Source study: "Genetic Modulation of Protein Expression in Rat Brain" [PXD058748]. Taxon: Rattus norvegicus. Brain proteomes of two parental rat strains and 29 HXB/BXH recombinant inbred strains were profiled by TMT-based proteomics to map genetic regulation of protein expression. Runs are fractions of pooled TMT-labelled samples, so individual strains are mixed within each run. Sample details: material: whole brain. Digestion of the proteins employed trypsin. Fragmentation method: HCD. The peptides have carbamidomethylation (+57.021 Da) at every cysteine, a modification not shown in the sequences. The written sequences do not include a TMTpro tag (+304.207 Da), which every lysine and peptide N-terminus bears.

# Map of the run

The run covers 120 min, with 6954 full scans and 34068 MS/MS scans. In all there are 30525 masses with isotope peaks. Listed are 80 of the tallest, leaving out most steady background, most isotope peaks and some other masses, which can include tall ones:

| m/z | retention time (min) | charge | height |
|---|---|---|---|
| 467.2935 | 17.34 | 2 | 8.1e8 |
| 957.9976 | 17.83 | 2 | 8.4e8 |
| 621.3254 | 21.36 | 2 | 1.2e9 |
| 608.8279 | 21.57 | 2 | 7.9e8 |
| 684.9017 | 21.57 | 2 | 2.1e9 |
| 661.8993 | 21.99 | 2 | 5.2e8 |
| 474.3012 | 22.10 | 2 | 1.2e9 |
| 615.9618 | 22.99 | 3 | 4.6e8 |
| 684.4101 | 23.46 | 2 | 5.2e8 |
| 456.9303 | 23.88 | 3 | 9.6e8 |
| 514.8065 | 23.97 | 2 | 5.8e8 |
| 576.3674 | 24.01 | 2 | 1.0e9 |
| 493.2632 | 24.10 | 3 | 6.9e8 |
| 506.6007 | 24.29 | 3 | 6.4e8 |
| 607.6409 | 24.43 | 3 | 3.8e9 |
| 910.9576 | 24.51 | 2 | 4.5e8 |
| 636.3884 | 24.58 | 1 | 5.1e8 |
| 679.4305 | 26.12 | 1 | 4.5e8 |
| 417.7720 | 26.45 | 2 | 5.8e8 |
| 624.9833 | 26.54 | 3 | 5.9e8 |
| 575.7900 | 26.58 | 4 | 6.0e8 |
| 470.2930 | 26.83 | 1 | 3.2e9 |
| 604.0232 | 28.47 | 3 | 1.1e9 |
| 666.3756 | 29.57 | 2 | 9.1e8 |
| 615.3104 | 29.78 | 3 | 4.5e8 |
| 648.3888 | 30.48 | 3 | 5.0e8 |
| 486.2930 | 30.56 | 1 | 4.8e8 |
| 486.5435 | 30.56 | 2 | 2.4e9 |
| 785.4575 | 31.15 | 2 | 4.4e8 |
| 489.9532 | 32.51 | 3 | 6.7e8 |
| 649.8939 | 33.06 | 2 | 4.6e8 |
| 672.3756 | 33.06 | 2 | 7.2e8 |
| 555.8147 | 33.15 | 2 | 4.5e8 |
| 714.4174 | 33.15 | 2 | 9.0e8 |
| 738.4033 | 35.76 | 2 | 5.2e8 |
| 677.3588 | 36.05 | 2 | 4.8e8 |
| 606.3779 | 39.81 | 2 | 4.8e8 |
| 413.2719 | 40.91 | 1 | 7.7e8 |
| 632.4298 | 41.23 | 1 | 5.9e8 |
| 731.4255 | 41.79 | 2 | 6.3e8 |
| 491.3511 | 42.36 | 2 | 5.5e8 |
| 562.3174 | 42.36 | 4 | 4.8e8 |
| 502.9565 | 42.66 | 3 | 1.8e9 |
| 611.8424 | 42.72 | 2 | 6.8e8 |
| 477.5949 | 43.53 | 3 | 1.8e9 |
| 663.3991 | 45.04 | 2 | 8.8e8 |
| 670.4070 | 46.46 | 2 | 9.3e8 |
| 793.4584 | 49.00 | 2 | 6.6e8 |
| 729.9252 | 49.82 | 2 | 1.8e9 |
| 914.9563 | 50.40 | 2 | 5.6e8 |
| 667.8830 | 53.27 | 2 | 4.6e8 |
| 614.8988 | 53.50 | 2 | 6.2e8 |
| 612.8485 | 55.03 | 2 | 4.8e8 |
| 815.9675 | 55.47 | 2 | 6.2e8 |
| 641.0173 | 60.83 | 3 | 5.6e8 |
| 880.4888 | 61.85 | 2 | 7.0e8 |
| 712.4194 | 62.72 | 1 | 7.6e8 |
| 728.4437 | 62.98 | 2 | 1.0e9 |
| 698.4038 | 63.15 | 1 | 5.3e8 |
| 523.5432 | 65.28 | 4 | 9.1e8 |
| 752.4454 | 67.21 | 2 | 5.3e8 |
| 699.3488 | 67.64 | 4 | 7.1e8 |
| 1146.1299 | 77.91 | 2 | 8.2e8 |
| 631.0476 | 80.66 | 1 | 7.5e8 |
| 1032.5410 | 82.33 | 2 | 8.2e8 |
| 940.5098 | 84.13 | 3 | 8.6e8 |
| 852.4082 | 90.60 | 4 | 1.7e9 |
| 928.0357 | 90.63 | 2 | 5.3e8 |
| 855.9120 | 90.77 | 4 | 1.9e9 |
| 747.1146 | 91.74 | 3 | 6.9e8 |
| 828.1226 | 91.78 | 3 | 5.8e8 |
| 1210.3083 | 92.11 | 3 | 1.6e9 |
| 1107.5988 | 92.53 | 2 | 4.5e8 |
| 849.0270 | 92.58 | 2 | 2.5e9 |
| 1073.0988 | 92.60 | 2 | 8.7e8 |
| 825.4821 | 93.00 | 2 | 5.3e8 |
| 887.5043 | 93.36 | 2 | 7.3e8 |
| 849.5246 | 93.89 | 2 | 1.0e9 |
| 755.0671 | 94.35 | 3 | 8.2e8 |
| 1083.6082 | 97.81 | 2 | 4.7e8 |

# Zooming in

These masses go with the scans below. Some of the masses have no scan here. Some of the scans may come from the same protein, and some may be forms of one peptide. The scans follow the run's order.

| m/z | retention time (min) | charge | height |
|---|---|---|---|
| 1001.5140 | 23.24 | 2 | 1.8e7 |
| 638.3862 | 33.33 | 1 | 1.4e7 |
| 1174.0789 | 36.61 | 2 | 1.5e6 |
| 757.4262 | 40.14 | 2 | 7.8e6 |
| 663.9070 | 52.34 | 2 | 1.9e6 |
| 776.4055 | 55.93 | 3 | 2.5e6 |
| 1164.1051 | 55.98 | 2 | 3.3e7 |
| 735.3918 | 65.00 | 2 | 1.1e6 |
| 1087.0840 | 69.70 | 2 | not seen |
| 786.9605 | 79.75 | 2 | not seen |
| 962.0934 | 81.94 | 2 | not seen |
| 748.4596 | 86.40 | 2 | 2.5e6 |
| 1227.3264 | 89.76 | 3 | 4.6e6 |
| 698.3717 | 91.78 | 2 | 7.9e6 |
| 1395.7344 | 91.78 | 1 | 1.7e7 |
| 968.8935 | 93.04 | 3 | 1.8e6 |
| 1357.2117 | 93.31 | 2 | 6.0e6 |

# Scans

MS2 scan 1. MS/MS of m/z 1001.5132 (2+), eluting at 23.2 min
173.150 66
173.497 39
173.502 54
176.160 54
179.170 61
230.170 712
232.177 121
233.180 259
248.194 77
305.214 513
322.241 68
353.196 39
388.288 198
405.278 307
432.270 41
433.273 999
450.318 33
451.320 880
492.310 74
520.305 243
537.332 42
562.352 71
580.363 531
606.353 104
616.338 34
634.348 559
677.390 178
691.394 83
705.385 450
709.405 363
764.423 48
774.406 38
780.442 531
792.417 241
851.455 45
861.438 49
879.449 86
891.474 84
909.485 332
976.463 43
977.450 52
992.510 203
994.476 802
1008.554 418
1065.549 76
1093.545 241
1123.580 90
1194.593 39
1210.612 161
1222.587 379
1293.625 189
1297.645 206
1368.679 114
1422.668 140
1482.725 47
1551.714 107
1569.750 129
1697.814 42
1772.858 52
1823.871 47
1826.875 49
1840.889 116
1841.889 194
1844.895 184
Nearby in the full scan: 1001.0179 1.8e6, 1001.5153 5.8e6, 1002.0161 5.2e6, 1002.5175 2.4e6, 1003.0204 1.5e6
Explained peaks: 451.320 (y1), 580.363 (y2), 709.405 (y3), 780.442 (y4), 909.485 (y5), 1008.554 (y6), 1123.580 (y7), 1210.612 (y8), 1297.645 (y9), 1368.679 (y10), 1482.725 (y11), 1569.750 (y12), 433.273 (b1), 520.305 (b2), 634.348 (b3), 705.385 (b4), 792.417 (b5), 879.449 (b6), 994.476 (b7), 1093.545 (b8), 1222.587 (b9), 1293.625 (b10), 1422.668 (b11), 1551.714 (b12), 562.352 (y2-H2O), 691.394 (y3-H2O), 891.474 (y5-H2O), 616.338 (b3-H2O), 774.406 (b5-H2O), 861.438 (b6-H2O), 976.463 (b7-H2O), 977.450 (b7-NH3), 405.278 (a1), 492.310 (a2), 606.353 (a3), 677.390 (a4), 764.423 (a5), 851.455 (a6), 1065.549 (a8), 1194.593 (a9), 992.510 (p-H2O^2), 305.214 (whole tag)
Suggested sequence: QSNASSDVEAEEK
Confidence: 99%
Protein: PC4 and SFRS1-interacting protein (Psip1, Q812D1)

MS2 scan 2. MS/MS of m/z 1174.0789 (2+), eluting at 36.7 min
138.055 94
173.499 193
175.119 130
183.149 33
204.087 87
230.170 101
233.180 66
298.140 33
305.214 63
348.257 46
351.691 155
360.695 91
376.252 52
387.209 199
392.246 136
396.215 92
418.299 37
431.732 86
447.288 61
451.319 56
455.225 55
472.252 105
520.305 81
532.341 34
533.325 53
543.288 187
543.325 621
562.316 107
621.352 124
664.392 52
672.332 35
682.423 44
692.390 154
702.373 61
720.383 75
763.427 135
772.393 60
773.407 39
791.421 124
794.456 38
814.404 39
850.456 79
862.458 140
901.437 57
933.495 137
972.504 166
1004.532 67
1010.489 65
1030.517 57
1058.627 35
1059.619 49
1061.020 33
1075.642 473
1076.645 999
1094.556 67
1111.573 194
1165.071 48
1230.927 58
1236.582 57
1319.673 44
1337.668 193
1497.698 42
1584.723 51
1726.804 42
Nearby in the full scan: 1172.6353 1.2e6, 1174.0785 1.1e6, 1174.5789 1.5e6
Explained peaks: 175.119 (y1), 472.252 (y4), 543.288 (y5), 672.332 (y6), 814.404 (y8), 901.437 (y9), 1111.573 (y11), 1337.668 (y13), 1497.698 (y14), 1584.723 (y15), 1726.804 (y17), 392.246 (b1), 520.305 (b2), 621.352 (b3), 692.390 (b4), 763.427 (b5), 850.456 (b6), 1010.489 (b7), 1236.582 (b9), 455.225 (y4-NH3), 1094.556 (y11-NH3), 664.392 (a4), 1165.071 (p-H2O^2), 298.140 (internal-EAP), 305.214 (whole tag)
Suggested sequence: SQTAASCPEPLSAAEAPAER
Confidence: 99%
Protein: Transmembrane protein 229A (Tmem229a, A0ABK0LBW2)

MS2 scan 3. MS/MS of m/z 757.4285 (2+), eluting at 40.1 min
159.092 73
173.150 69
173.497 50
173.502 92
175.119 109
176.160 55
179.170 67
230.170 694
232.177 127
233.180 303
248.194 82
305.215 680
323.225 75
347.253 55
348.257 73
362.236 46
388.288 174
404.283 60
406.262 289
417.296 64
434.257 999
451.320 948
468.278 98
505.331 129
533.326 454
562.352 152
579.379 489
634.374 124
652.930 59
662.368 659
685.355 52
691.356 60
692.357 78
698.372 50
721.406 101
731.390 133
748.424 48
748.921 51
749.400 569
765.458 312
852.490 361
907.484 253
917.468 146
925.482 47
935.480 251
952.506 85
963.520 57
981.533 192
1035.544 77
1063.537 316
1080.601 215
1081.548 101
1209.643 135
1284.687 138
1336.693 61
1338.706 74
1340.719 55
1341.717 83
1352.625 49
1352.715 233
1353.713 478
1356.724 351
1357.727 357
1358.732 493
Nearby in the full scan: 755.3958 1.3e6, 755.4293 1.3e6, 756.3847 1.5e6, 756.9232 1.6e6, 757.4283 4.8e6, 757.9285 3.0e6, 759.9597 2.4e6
Explained peaks: 451.320 (y1), 579.379 (y2), 765.458 (y3), 852.490 (y4), 981.533 (y5), 1080.601 (y6), 434.257 (b1), 533.326 (b2), 662.368 (b3), 749.400 (b4), 935.480 (b5), 1063.537 (b6), 562.352 (y2-NH3), 963.520 (y5-H2O), 731.390 (b4-H2O), 917.468 (b5-H2O), 406.262 (a1), 505.331 (a2), 634.374 (a3), 721.406 (a4), 907.484 (a5), 1035.544 (a6), 748.424 (p-H2O^2), 748.921 (p-NH3^2), 159.092 (immonium W), 305.215 (whole tag)
Suggested sequence: EVESWQK
Confidence: 99%
Protein: Nuclear mitotic apparatus protein 1 (Numa1, F1LW91)

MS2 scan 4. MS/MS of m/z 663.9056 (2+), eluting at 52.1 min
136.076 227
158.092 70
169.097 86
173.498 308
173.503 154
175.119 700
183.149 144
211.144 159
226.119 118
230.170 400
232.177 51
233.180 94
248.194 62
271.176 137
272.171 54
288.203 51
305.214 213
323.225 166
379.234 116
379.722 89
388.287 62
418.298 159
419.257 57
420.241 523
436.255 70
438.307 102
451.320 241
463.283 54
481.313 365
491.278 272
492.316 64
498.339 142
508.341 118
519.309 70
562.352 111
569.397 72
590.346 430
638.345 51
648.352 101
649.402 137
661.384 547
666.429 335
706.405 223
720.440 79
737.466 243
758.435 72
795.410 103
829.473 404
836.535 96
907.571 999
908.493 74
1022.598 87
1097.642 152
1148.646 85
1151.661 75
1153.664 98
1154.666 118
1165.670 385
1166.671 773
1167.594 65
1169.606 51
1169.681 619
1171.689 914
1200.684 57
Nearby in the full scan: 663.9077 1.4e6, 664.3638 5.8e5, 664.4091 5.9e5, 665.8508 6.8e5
Explained peaks: 175.119 (y1), 288.203 (y2), 498.339 (y4), 666.429 (y6), 737.466 (y7), 836.535 (y8), 907.571 (y9), 420.241 (b1), 491.278 (b2), 590.346 (b3), 661.384 (b4), 758.435 (b5), 829.473 (b6), 158.092 (y1-NH3), 271.176 (y2-NH3), 481.313 (y4-NH3), 649.402 (y6-NH3), 720.440 (y7-NH3), 463.283 (a2), 562.352 (a3), 169.097 (internal-AP), 183.149 (internal-PL-CO), 211.144 (internal-PL), 379.234 (internal-PAPL), 492.316 (internal-PAPLL), 305.214 (whole tag)
Suggested sequence: DAVAPAPLLR
Confidence: 99%
Protein: PHD and RING finger domain-containing protein 1 (Phrf1, Q63625)

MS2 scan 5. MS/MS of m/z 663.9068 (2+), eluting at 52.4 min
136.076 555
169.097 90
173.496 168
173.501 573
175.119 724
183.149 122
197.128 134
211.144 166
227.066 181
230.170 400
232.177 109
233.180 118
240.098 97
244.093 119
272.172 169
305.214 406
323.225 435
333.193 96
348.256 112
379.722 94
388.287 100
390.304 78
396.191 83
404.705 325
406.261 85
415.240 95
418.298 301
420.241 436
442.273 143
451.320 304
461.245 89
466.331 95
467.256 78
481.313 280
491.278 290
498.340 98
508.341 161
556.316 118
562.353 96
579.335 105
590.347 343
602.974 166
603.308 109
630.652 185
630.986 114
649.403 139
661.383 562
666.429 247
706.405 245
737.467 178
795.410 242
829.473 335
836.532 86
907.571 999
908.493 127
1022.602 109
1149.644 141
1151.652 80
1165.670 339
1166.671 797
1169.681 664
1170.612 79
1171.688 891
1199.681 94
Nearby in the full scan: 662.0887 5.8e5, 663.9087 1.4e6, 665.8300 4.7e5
Same precursor as scan 4 and at about the same time. Recurring here: scan 4's b4, b6, y1, y4, y6, y7, y8 and y9.
Explained peaks: 175.119 (y1), 498.340 (y4), 666.429 (y6), 737.467 (y7), 836.532 (y8), 907.571 (y9), 420.241 (b1), 491.278 (b2), 590.347 (b3), 661.383 (b4), 829.473 (b6), 481.313 (y4-NH3), 649.403 (y6-NH3), 562.353 (a3), 305.214 (whole tag)
Suggested sequence: DAVAPAPLLR
Confidence: 99%
Protein: PHD and RING finger domain-containing protein 1 (Phrf1, Q63625)

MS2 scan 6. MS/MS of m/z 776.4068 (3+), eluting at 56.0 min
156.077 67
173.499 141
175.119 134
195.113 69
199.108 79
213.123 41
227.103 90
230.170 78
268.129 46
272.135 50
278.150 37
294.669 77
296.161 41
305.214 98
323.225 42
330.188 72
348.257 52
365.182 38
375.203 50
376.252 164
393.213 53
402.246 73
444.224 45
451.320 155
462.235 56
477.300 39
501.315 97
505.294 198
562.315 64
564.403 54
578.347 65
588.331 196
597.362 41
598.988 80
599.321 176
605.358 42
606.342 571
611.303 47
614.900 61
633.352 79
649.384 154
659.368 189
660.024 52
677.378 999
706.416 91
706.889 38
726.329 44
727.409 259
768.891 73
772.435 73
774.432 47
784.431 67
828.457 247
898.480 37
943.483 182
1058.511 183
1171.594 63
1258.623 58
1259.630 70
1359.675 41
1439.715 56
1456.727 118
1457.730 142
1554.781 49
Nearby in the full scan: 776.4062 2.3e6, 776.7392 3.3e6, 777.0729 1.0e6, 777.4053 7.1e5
Explained peaks: 175.119 (y1), 402.246 (y3), 501.315 (y4), 727.409 (y6), 828.457 (y7), 943.483 (y8), 1058.511 (y9), 1171.594 (y10), 1258.623 (y11), 1359.675 (y12), 1456.727 (y13), 376.252 (b1), 505.294 (b2), 606.342 (b3), 677.378 (b4), 774.432 (b5), 272.135 (y2-NH3), 588.331 (b3-H2O), 659.368 (b4-H2O), 348.257 (a1), 477.300 (a2), 578.347 (a3), 649.384 (a4), 195.113 (internal-PP), 199.108 (internal-PT), 227.103 (internal-PE), 278.150 (internal-PPT-H2O), 296.161 (internal-PPT), 393.213 (internal-PPPT), 611.303 (internal-PPTSID), 305.214 (whole tag), 1259.630 (y11 iso1), 1457.730 (y13 iso1)
Suggested sequence: AETAPPPTSIDDTPEVLNR
Confidence: 99%
Protein: Phosphatidate cytidylyltransferase 2 (Cds2, Q91XU8)

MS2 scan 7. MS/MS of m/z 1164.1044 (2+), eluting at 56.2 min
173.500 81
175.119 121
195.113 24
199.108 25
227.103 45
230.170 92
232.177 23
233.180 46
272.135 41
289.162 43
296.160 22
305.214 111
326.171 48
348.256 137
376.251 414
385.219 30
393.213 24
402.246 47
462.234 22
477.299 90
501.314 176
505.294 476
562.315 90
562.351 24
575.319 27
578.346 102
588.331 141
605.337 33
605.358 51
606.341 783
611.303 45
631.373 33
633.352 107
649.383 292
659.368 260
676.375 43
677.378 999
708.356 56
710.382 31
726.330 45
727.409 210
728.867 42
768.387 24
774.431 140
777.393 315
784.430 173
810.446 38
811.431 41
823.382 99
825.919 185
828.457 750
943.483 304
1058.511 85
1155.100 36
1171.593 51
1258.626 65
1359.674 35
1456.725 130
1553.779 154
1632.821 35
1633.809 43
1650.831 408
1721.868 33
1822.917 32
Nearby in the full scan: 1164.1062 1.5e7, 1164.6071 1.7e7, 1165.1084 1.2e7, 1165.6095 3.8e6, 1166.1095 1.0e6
Same neutral mass as scan 6, at another charge and at about the same time. Shared peaks include scan 6's y6, y7, y8, y9, y10, y11, y12 and y13.
Explained peaks: 175.119 (y1), 289.162 (y2), 402.246 (y3), 501.314 (y4), 727.409 (y6), 828.457 (y7), 943.483 (y8), 1058.511 (y9), 1171.593 (y10), 1258.626 (y11), 1359.674 (y12), 1456.725 (y13), 728.867 (y13^2), 1553.779 (y14), 777.393 (y14^2), 1650.831 (y15), 825.919 (y15^2), 1721.868 (y16), 1822.917 (y17), 376.251 (b1), 505.294 (b2), 606.341 (b3), 677.378 (b4), 774.431 (b5), 272.135 (y2-NH3), 385.219 (y3-NH3), 710.382 (y6-NH3), 810.446 (y7-H2O), 811.431 (y7-NH3), 768.387 (y14-H2O^2), 1632.821 (y15-H2O), 1633.809 (y15-NH3), 588.331 (b3-H2O), 659.368 (b4-H2O), 348.256 (a1), 477.299 (a2), 578.346 (a3), 649.383 (a4), 1155.100 (p-H2O^2), 195.113 (internal-PP), 199.108 (internal-PT), 227.103 (internal-PE), 296.160 (internal-PPT), 326.171 (internal-PEV), 393.213 (internal-PPPT), 611.303 (internal-PPTSID), 305.214 (whole tag)
Suggested sequence: AETAPPPTSIDDTPEVLNR
Confidence: 99%
Protein: Phosphatidate cytidylyltransferase 2 (Cds2, Q91XU8)

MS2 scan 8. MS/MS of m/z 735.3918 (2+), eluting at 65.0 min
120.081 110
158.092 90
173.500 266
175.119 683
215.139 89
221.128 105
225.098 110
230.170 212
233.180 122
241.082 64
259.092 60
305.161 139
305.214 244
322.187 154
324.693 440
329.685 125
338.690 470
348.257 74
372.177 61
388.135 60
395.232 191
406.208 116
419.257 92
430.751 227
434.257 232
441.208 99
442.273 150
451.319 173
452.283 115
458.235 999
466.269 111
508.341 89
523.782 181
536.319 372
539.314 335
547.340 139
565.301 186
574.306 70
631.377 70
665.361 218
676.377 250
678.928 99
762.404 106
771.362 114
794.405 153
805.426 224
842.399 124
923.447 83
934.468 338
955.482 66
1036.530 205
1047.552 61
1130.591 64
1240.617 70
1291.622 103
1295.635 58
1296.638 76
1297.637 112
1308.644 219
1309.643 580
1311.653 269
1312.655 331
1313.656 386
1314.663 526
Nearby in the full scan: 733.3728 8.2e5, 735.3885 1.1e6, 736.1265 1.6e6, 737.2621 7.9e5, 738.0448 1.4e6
Explained peaks: 175.119 (y1), 322.187 (y2), 536.319 (y4), 665.361 (y5), 794.405 (y6), 923.447 (y7), 1036.530 (y8), 434.257 (b1), 547.340 (b2), 676.377 (b3), 805.426 (b4), 934.468 (b5), 1047.552 (b6), 158.092 (y1-NH3), 305.161 (y2-NH3), 406.208 (y3-NH3), 1130.591 (b7-H2O), 372.177 (internal-LEE), 388.135 (internal-EEE), 120.081 (immonium F), 305.214 (whole tag)
Suggested sequence: ELEEEITFR
Confidence: 99%
Protein: Rho-associated protein kinase 2 (Rock2, Q62868)

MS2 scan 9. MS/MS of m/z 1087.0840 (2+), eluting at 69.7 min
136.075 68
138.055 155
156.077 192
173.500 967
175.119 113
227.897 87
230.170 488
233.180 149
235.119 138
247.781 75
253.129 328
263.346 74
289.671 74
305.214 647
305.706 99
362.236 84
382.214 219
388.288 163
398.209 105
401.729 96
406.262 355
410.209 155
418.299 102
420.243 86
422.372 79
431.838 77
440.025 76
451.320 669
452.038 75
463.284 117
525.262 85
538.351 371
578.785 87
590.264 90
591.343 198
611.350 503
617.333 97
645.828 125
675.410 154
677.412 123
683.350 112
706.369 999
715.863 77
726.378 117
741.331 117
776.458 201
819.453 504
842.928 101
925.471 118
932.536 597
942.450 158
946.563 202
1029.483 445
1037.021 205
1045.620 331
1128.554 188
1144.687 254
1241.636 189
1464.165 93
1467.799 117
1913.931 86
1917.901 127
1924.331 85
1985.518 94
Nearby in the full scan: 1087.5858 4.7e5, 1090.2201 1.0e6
Explained peaks: 451.320 (y1), 611.350 (y2), 726.378 (y3), 942.450 (y5), 1029.483 (y6), 1128.554 (y7), 1241.636 (y8), 1467.799 (y10), 406.262 (b1), 463.284 (b2), 591.343 (b3), 706.369 (b4), 819.453 (b5), 932.536 (b6), 1045.620 (b7), 1144.687 (b8), 305.214 (whole tag)
Suggested sequence: TGQDLLLVSSEDCK
Confidence: 99%
Protein: Protein FAM234A (Fam234a, Q5M7W6)

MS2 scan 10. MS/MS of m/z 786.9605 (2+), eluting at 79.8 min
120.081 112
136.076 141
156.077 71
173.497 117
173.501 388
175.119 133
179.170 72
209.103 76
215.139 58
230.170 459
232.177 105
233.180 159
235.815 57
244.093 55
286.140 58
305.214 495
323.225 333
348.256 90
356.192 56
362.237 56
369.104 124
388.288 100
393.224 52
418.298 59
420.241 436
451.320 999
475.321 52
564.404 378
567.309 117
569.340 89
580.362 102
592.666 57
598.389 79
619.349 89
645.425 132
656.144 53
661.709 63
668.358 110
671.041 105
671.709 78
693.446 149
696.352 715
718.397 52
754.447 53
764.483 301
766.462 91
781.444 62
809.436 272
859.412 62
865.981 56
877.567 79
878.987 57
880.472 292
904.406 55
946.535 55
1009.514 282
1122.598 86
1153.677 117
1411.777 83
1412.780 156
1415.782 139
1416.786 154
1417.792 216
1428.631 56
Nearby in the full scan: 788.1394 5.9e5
Explained peaks: 451.320 (y1), 564.404 (y2), 693.446 (y3), 764.483 (y4), 877.567 (y5), 1153.677 (y7), 420.241 (b1), 567.309 (b2), 696.352 (b3), 809.436 (b4), 880.472 (b5), 1009.514 (b6), 1122.598 (b7), 668.358 (a3), 781.444 (a4), 120.081 (immonium F), 305.214 (whole tag)
Suggested sequence: DFEIAELK
Confidence: 99%
Protein: Thyroid hormone receptor interactor 11 (Trip11, A0A8I5ZKA2)

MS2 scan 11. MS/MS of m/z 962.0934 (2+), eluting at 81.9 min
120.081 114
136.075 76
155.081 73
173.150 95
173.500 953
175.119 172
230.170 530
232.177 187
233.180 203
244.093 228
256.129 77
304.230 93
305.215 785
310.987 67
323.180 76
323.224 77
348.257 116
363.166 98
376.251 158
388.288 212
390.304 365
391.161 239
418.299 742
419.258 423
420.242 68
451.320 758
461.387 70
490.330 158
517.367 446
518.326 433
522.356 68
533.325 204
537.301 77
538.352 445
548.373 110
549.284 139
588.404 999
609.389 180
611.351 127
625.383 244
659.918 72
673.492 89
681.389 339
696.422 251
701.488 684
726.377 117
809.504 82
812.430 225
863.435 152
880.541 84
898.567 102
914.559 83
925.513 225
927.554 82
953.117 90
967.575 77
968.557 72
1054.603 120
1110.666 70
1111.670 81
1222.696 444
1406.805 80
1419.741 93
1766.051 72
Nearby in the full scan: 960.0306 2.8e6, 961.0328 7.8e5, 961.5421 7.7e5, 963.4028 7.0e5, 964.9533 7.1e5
Explained peaks: 451.320 (y1), 538.352 (y2), 609.389 (y3), 696.422 (y4), 809.504 (y5), 880.541 (y6), 967.575 (y7), 1054.603 (y8), 1222.696 (y10), 1406.805 (y12), 418.299 (b1), 517.367 (b2), 588.404 (b3), 701.488 (b4), 390.304 (a1), 673.492 (a4), 256.129 (internal-PAS), 305.215 (whole tag)
Suggested sequence: IVALPASSALSASK
Confidence: 99%
Protein: Metabotropic glycine receptor (Gpr158, D4A6L0)

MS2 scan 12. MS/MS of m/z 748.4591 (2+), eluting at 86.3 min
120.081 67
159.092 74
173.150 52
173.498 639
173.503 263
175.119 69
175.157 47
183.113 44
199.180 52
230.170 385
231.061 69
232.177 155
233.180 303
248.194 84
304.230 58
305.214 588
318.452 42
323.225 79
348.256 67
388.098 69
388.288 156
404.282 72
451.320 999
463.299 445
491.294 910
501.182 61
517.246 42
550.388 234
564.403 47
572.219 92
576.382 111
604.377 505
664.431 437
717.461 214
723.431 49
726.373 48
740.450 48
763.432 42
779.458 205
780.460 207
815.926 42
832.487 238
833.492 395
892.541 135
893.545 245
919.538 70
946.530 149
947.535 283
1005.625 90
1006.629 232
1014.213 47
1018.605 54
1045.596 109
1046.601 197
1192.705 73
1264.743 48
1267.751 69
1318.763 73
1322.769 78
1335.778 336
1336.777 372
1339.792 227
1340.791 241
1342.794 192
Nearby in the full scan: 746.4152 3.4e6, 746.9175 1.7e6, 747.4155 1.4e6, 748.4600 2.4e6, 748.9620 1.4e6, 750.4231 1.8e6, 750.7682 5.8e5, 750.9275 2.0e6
Explained peaks: 451.320 (y1), 550.388 (y2), 664.431 (y3), 779.458 (y4), 892.541 (y5), 1005.625 (y6), 491.294 (b1), 604.377 (b2), 717.461 (b3), 832.487 (b4), 946.530 (b5), 1045.596 (b6), 463.299 (a1), 576.382 (a2), 159.092 (immonium W), 305.214 (whole tag), 780.460 (y4 iso1)
Suggested sequence: WLLDNVK
Confidence: 99%
Protein: Glycerol kinase (Gk, Q63060)

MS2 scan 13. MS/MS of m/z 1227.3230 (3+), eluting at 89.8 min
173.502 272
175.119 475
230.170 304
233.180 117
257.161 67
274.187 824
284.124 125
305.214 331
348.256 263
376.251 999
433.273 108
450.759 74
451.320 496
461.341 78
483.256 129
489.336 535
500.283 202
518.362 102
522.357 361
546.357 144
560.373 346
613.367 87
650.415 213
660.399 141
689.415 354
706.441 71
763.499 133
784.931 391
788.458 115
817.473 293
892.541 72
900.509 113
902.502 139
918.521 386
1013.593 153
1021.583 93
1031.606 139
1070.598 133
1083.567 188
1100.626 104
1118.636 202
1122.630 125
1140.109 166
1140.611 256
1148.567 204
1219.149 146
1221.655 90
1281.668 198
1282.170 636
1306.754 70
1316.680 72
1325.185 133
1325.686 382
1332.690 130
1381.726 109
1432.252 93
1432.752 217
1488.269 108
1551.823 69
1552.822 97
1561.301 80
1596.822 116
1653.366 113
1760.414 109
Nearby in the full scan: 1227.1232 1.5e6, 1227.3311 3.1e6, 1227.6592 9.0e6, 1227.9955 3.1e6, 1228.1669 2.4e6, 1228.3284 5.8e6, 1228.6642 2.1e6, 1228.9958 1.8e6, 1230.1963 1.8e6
Explained peaks: 175.119 (y1), 274.187 (y2), 500.283 (y4), 613.367 (y5), 1070.598 (y9), 784.931 (y14^2), 1083.567 (y21^2), 1140.109 (y22^2), 1281.668 (y25^2), 1325.185 (y26^2), 1381.726 (y27^2), 1432.252 (y28^2), 376.251 (b1), 489.336 (b2), 560.373 (b3), 689.415 (b4), 817.473 (b5), 918.521 (b6), 1031.606 (b7), 1118.636 (b8), 257.161 (y2-NH3), 483.256 (y4-NH3), 1551.823 (y14-NH3), 1316.680 (y26-NH3^2), 900.509 (b6-H2O), 1013.593 (b7-H2O), 1100.626 (b8-H2O), 348.256 (a1), 461.341 (a2), 1221.655 (p-NH3^3), 284.124 (internal-PGE), 305.214 (whole tag), 1140.611 (y22^2 iso1), 1325.686 (y26^2 iso1), 1432.752 (y28^2 iso1)
Suggested sequence: ALAEQTISPGELPAATAGEPSASRPNFVIPEVR
Confidence: 99%
Protein: Regulator of G-protein signaling 3 (Rgs3, P49797)
Likely co-fragmented peptide: AGLNQNMDAITEELQAK (2+), giving 433.273 (b2), 451.320 (y1), 522.357 (y2), 546.357 (b3), 650.415 (y3), 660.399 (b4), 763.499 (y4), 788.458 (b5), 892.541 (y5), 902.502 (b6), 1021.583 (y6), 1122.630 (y7), 1148.567 (b8), 1306.754 (y9), 1332.690 (b10), 1552.822 (y11)

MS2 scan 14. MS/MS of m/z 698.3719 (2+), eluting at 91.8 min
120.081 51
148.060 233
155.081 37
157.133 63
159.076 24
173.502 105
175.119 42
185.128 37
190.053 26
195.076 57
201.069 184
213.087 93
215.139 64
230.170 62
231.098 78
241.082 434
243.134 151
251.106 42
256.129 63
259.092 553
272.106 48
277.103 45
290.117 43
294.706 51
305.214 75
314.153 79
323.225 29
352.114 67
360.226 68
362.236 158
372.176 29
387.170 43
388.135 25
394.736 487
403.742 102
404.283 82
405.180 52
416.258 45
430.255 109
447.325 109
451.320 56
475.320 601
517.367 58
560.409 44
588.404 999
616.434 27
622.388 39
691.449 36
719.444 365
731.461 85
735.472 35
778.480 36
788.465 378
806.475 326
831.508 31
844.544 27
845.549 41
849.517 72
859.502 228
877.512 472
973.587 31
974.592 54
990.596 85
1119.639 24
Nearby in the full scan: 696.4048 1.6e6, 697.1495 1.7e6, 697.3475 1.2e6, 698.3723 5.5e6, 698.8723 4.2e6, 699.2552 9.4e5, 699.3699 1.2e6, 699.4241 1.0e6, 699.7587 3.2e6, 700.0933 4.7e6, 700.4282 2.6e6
Explained peaks: 148.060 (y1), 277.103 (y2), 362.236 (b1), 475.320 (b2), 588.404 (b3), 719.444 (b4), 806.475 (b5), 877.512 (b6), 990.596 (b7), 1119.639 (b8), 259.092 (y2-H2O), 388.135 (y3-H2O), 788.465 (b5-H2O), 859.502 (b6-H2O), 447.325 (a2), 560.409 (a3), 691.449 (a4), 778.480 (a5), 849.517 (a6), 157.133 (internal-AL-CO), 159.076 (internal-SA), 185.128 (internal-AL), 215.139 (internal-LE-CO), 243.134 (internal-LE), 272.106 (internal-MSA-H2O), 290.117 (internal-MSA), 372.176 (internal-LEE), 305.214 (whole tag)
Suggested sequence: GILMSALEEE
Confidence: 99%
Protein: Phosphatidate cytidylyltransferase 2 (Cds2, Q91XU8)

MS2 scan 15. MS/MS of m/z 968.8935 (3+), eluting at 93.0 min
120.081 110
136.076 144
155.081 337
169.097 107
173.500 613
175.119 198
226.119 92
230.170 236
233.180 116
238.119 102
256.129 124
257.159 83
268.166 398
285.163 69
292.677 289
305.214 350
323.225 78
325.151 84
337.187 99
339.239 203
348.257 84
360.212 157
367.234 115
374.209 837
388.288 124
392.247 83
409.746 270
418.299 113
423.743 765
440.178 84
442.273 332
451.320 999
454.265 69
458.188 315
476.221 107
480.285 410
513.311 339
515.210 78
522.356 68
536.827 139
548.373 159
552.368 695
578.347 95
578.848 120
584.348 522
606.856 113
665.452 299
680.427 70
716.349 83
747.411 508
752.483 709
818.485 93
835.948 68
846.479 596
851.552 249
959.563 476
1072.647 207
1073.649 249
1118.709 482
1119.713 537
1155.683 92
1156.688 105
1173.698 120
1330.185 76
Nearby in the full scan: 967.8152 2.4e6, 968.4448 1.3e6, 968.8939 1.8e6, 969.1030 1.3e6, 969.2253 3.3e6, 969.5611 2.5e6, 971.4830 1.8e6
Explained peaks: 451.320 (y1), 552.368 (y2), 665.452 (y3), 752.483 (y4), 851.552 (y5), 1118.709 (y8), 442.273 (b1), 513.311 (b2), 257.159 (b2^2), 584.348 (b3), 292.677 (b3^2), 747.411 (b4), 374.209 (b4^2), 846.479 (b5), 423.743 (b5^2), 959.563 (b6), 480.285 (b6^2), 1072.647 (b7), 536.827 (b7^2), 1173.698 (b8), 1155.683 (b8-H2O), 578.347 (b8-H2O^2), 606.856 (b9-H2O^2), 818.485 (a5), 155.081 (internal-GP), 169.097 (internal-PA), 226.119 (internal-GPA), 238.119 (internal-TGP-H2O), 256.129 (internal-TGP), 268.166 (internal-PGL), 367.234 (internal-VPGL), 454.265 (internal-PGLVS), 458.188 (internal-PASSD), 136.076 (immonium Y), 305.214 (whole tag), 578.848 (b8-H2O^2 iso1), 1073.649 (b7 iso1), 1119.713 (y8 iso1), 1156.688 (b8-H2O iso1)
Suggested sequence: HAAYVLLTGPASSDVPGLVSLTK
Confidence: 99%
Protein: Protein FAM234A (Fam234a, Q5M7W6)

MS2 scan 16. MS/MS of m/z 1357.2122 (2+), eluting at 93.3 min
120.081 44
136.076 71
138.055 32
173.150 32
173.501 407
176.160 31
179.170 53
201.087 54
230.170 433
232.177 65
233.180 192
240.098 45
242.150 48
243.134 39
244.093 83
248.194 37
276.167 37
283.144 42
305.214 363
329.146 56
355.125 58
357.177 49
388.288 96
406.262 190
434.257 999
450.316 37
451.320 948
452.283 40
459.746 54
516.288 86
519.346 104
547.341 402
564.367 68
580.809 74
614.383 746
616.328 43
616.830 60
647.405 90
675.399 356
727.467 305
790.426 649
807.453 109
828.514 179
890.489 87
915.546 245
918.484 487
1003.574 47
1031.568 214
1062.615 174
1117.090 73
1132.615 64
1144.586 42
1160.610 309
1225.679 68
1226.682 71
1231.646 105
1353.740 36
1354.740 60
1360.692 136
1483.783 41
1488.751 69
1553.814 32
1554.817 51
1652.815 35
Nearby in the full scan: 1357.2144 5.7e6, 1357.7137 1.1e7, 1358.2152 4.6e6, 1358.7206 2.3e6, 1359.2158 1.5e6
Explained peaks: 451.320 (y1), 614.383 (y2), 727.467 (y3), 828.514 (y4), 915.546 (y5), 1062.615 (y6), 1225.679 (y7), 1353.740 (y8), 1553.814 (y10), 434.257 (b1), 547.341 (b2), 675.399 (b3), 790.426 (b4), 918.484 (b5), 1031.568 (b6), 1160.610 (b7), 1231.646 (b8), 1360.692 (b9), 1488.751 (b10), 406.262 (a1), 519.346 (a2), 647.405 (a3), 890.489 (a5), 1003.574 (a6), 1132.615 (a7), 201.087 (internal-EA), 242.150 (internal-LQ), 243.134 (internal-LE), 244.093 (internal-QD), 329.146 (internal-AEQ), 357.177 (internal-LQD), 120.081 (immonium F), 136.076 (immonium Y), 305.214 (whole tag), 1226.682 (y7 iso1), 1354.740 (y8 iso1), 1554.817 (y10 iso1)
Suggested sequence: ELQDQLEAEQYFSTLYK
Confidence: 99%
Protein: Rho-associated protein kinase 2 (Rock2, Q62868) (or a close relative)

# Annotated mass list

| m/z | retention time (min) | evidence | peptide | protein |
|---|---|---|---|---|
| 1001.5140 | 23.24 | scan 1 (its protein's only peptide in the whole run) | QSNASSDVEAEEK | Psip1 (rests on one peptide) |
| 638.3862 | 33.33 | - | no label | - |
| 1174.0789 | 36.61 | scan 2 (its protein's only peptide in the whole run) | SQTAASCPEPLSAAEAPAER | Tmem229a (rests on one peptide) |
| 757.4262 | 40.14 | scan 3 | EVESWQK | Numa1 |
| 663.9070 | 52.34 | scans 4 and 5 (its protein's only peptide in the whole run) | DAVAPAPLLR | Phrf1 (rests on one peptide) |
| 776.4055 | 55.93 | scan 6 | AETAPPPTSIDDTPEVLNR | Cds2 |
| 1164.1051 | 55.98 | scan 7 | AETAPPPTSIDDTPEVLNR | Cds2 |
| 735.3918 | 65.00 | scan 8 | ELEEEITFR | Rock2 |
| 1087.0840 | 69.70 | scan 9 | TGQDLLLVSSEDCK | Fam234a |
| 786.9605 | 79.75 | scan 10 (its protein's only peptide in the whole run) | DFEIAELK | Trip11 (rests on one peptide) |
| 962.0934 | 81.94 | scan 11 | IVALPASSALSASK | Gpr158 |
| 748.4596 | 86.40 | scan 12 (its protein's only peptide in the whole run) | WLLDNVK | Gk (rests on one peptide) |
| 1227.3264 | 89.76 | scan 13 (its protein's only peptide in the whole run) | ALAEQTISPGELPAATAGEPSASRPNFVIPEVR | Rgs3 (rests on one peptide) |
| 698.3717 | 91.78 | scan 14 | GILMSALEEE | Cds2 |
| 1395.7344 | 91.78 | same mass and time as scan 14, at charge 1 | GILMSALEEE | Cds2 |
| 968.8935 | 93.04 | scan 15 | HAAYVLLTGPASSDVPGLVSLTK | Fam234a |
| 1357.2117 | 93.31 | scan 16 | ELQDQLEAEQYFSTLYK | Rock2 (or a close relative) |

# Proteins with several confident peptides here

- Scans 6, 7 and 14: 2 peptides of Phosphatidate cytidylyltransferase 2 (Cds2, Q91XU8). These scans cover residues 38-56 and 434-443 of its 443 residues.
- Scans 8 and 16: 2 peptides of Rho-associated protein kinase 2 (Rock2, Q62868). These scans cover residues 483-491 and 861-877 of its 1388 residues. 1 of the peptides could also come from a close relative.
- Scans 9 and 15: 2 peptides of Protein FAM234A (Fam234a, Q5M7W6). These scans cover residues 338-351 and 491-513 of its 552 residues.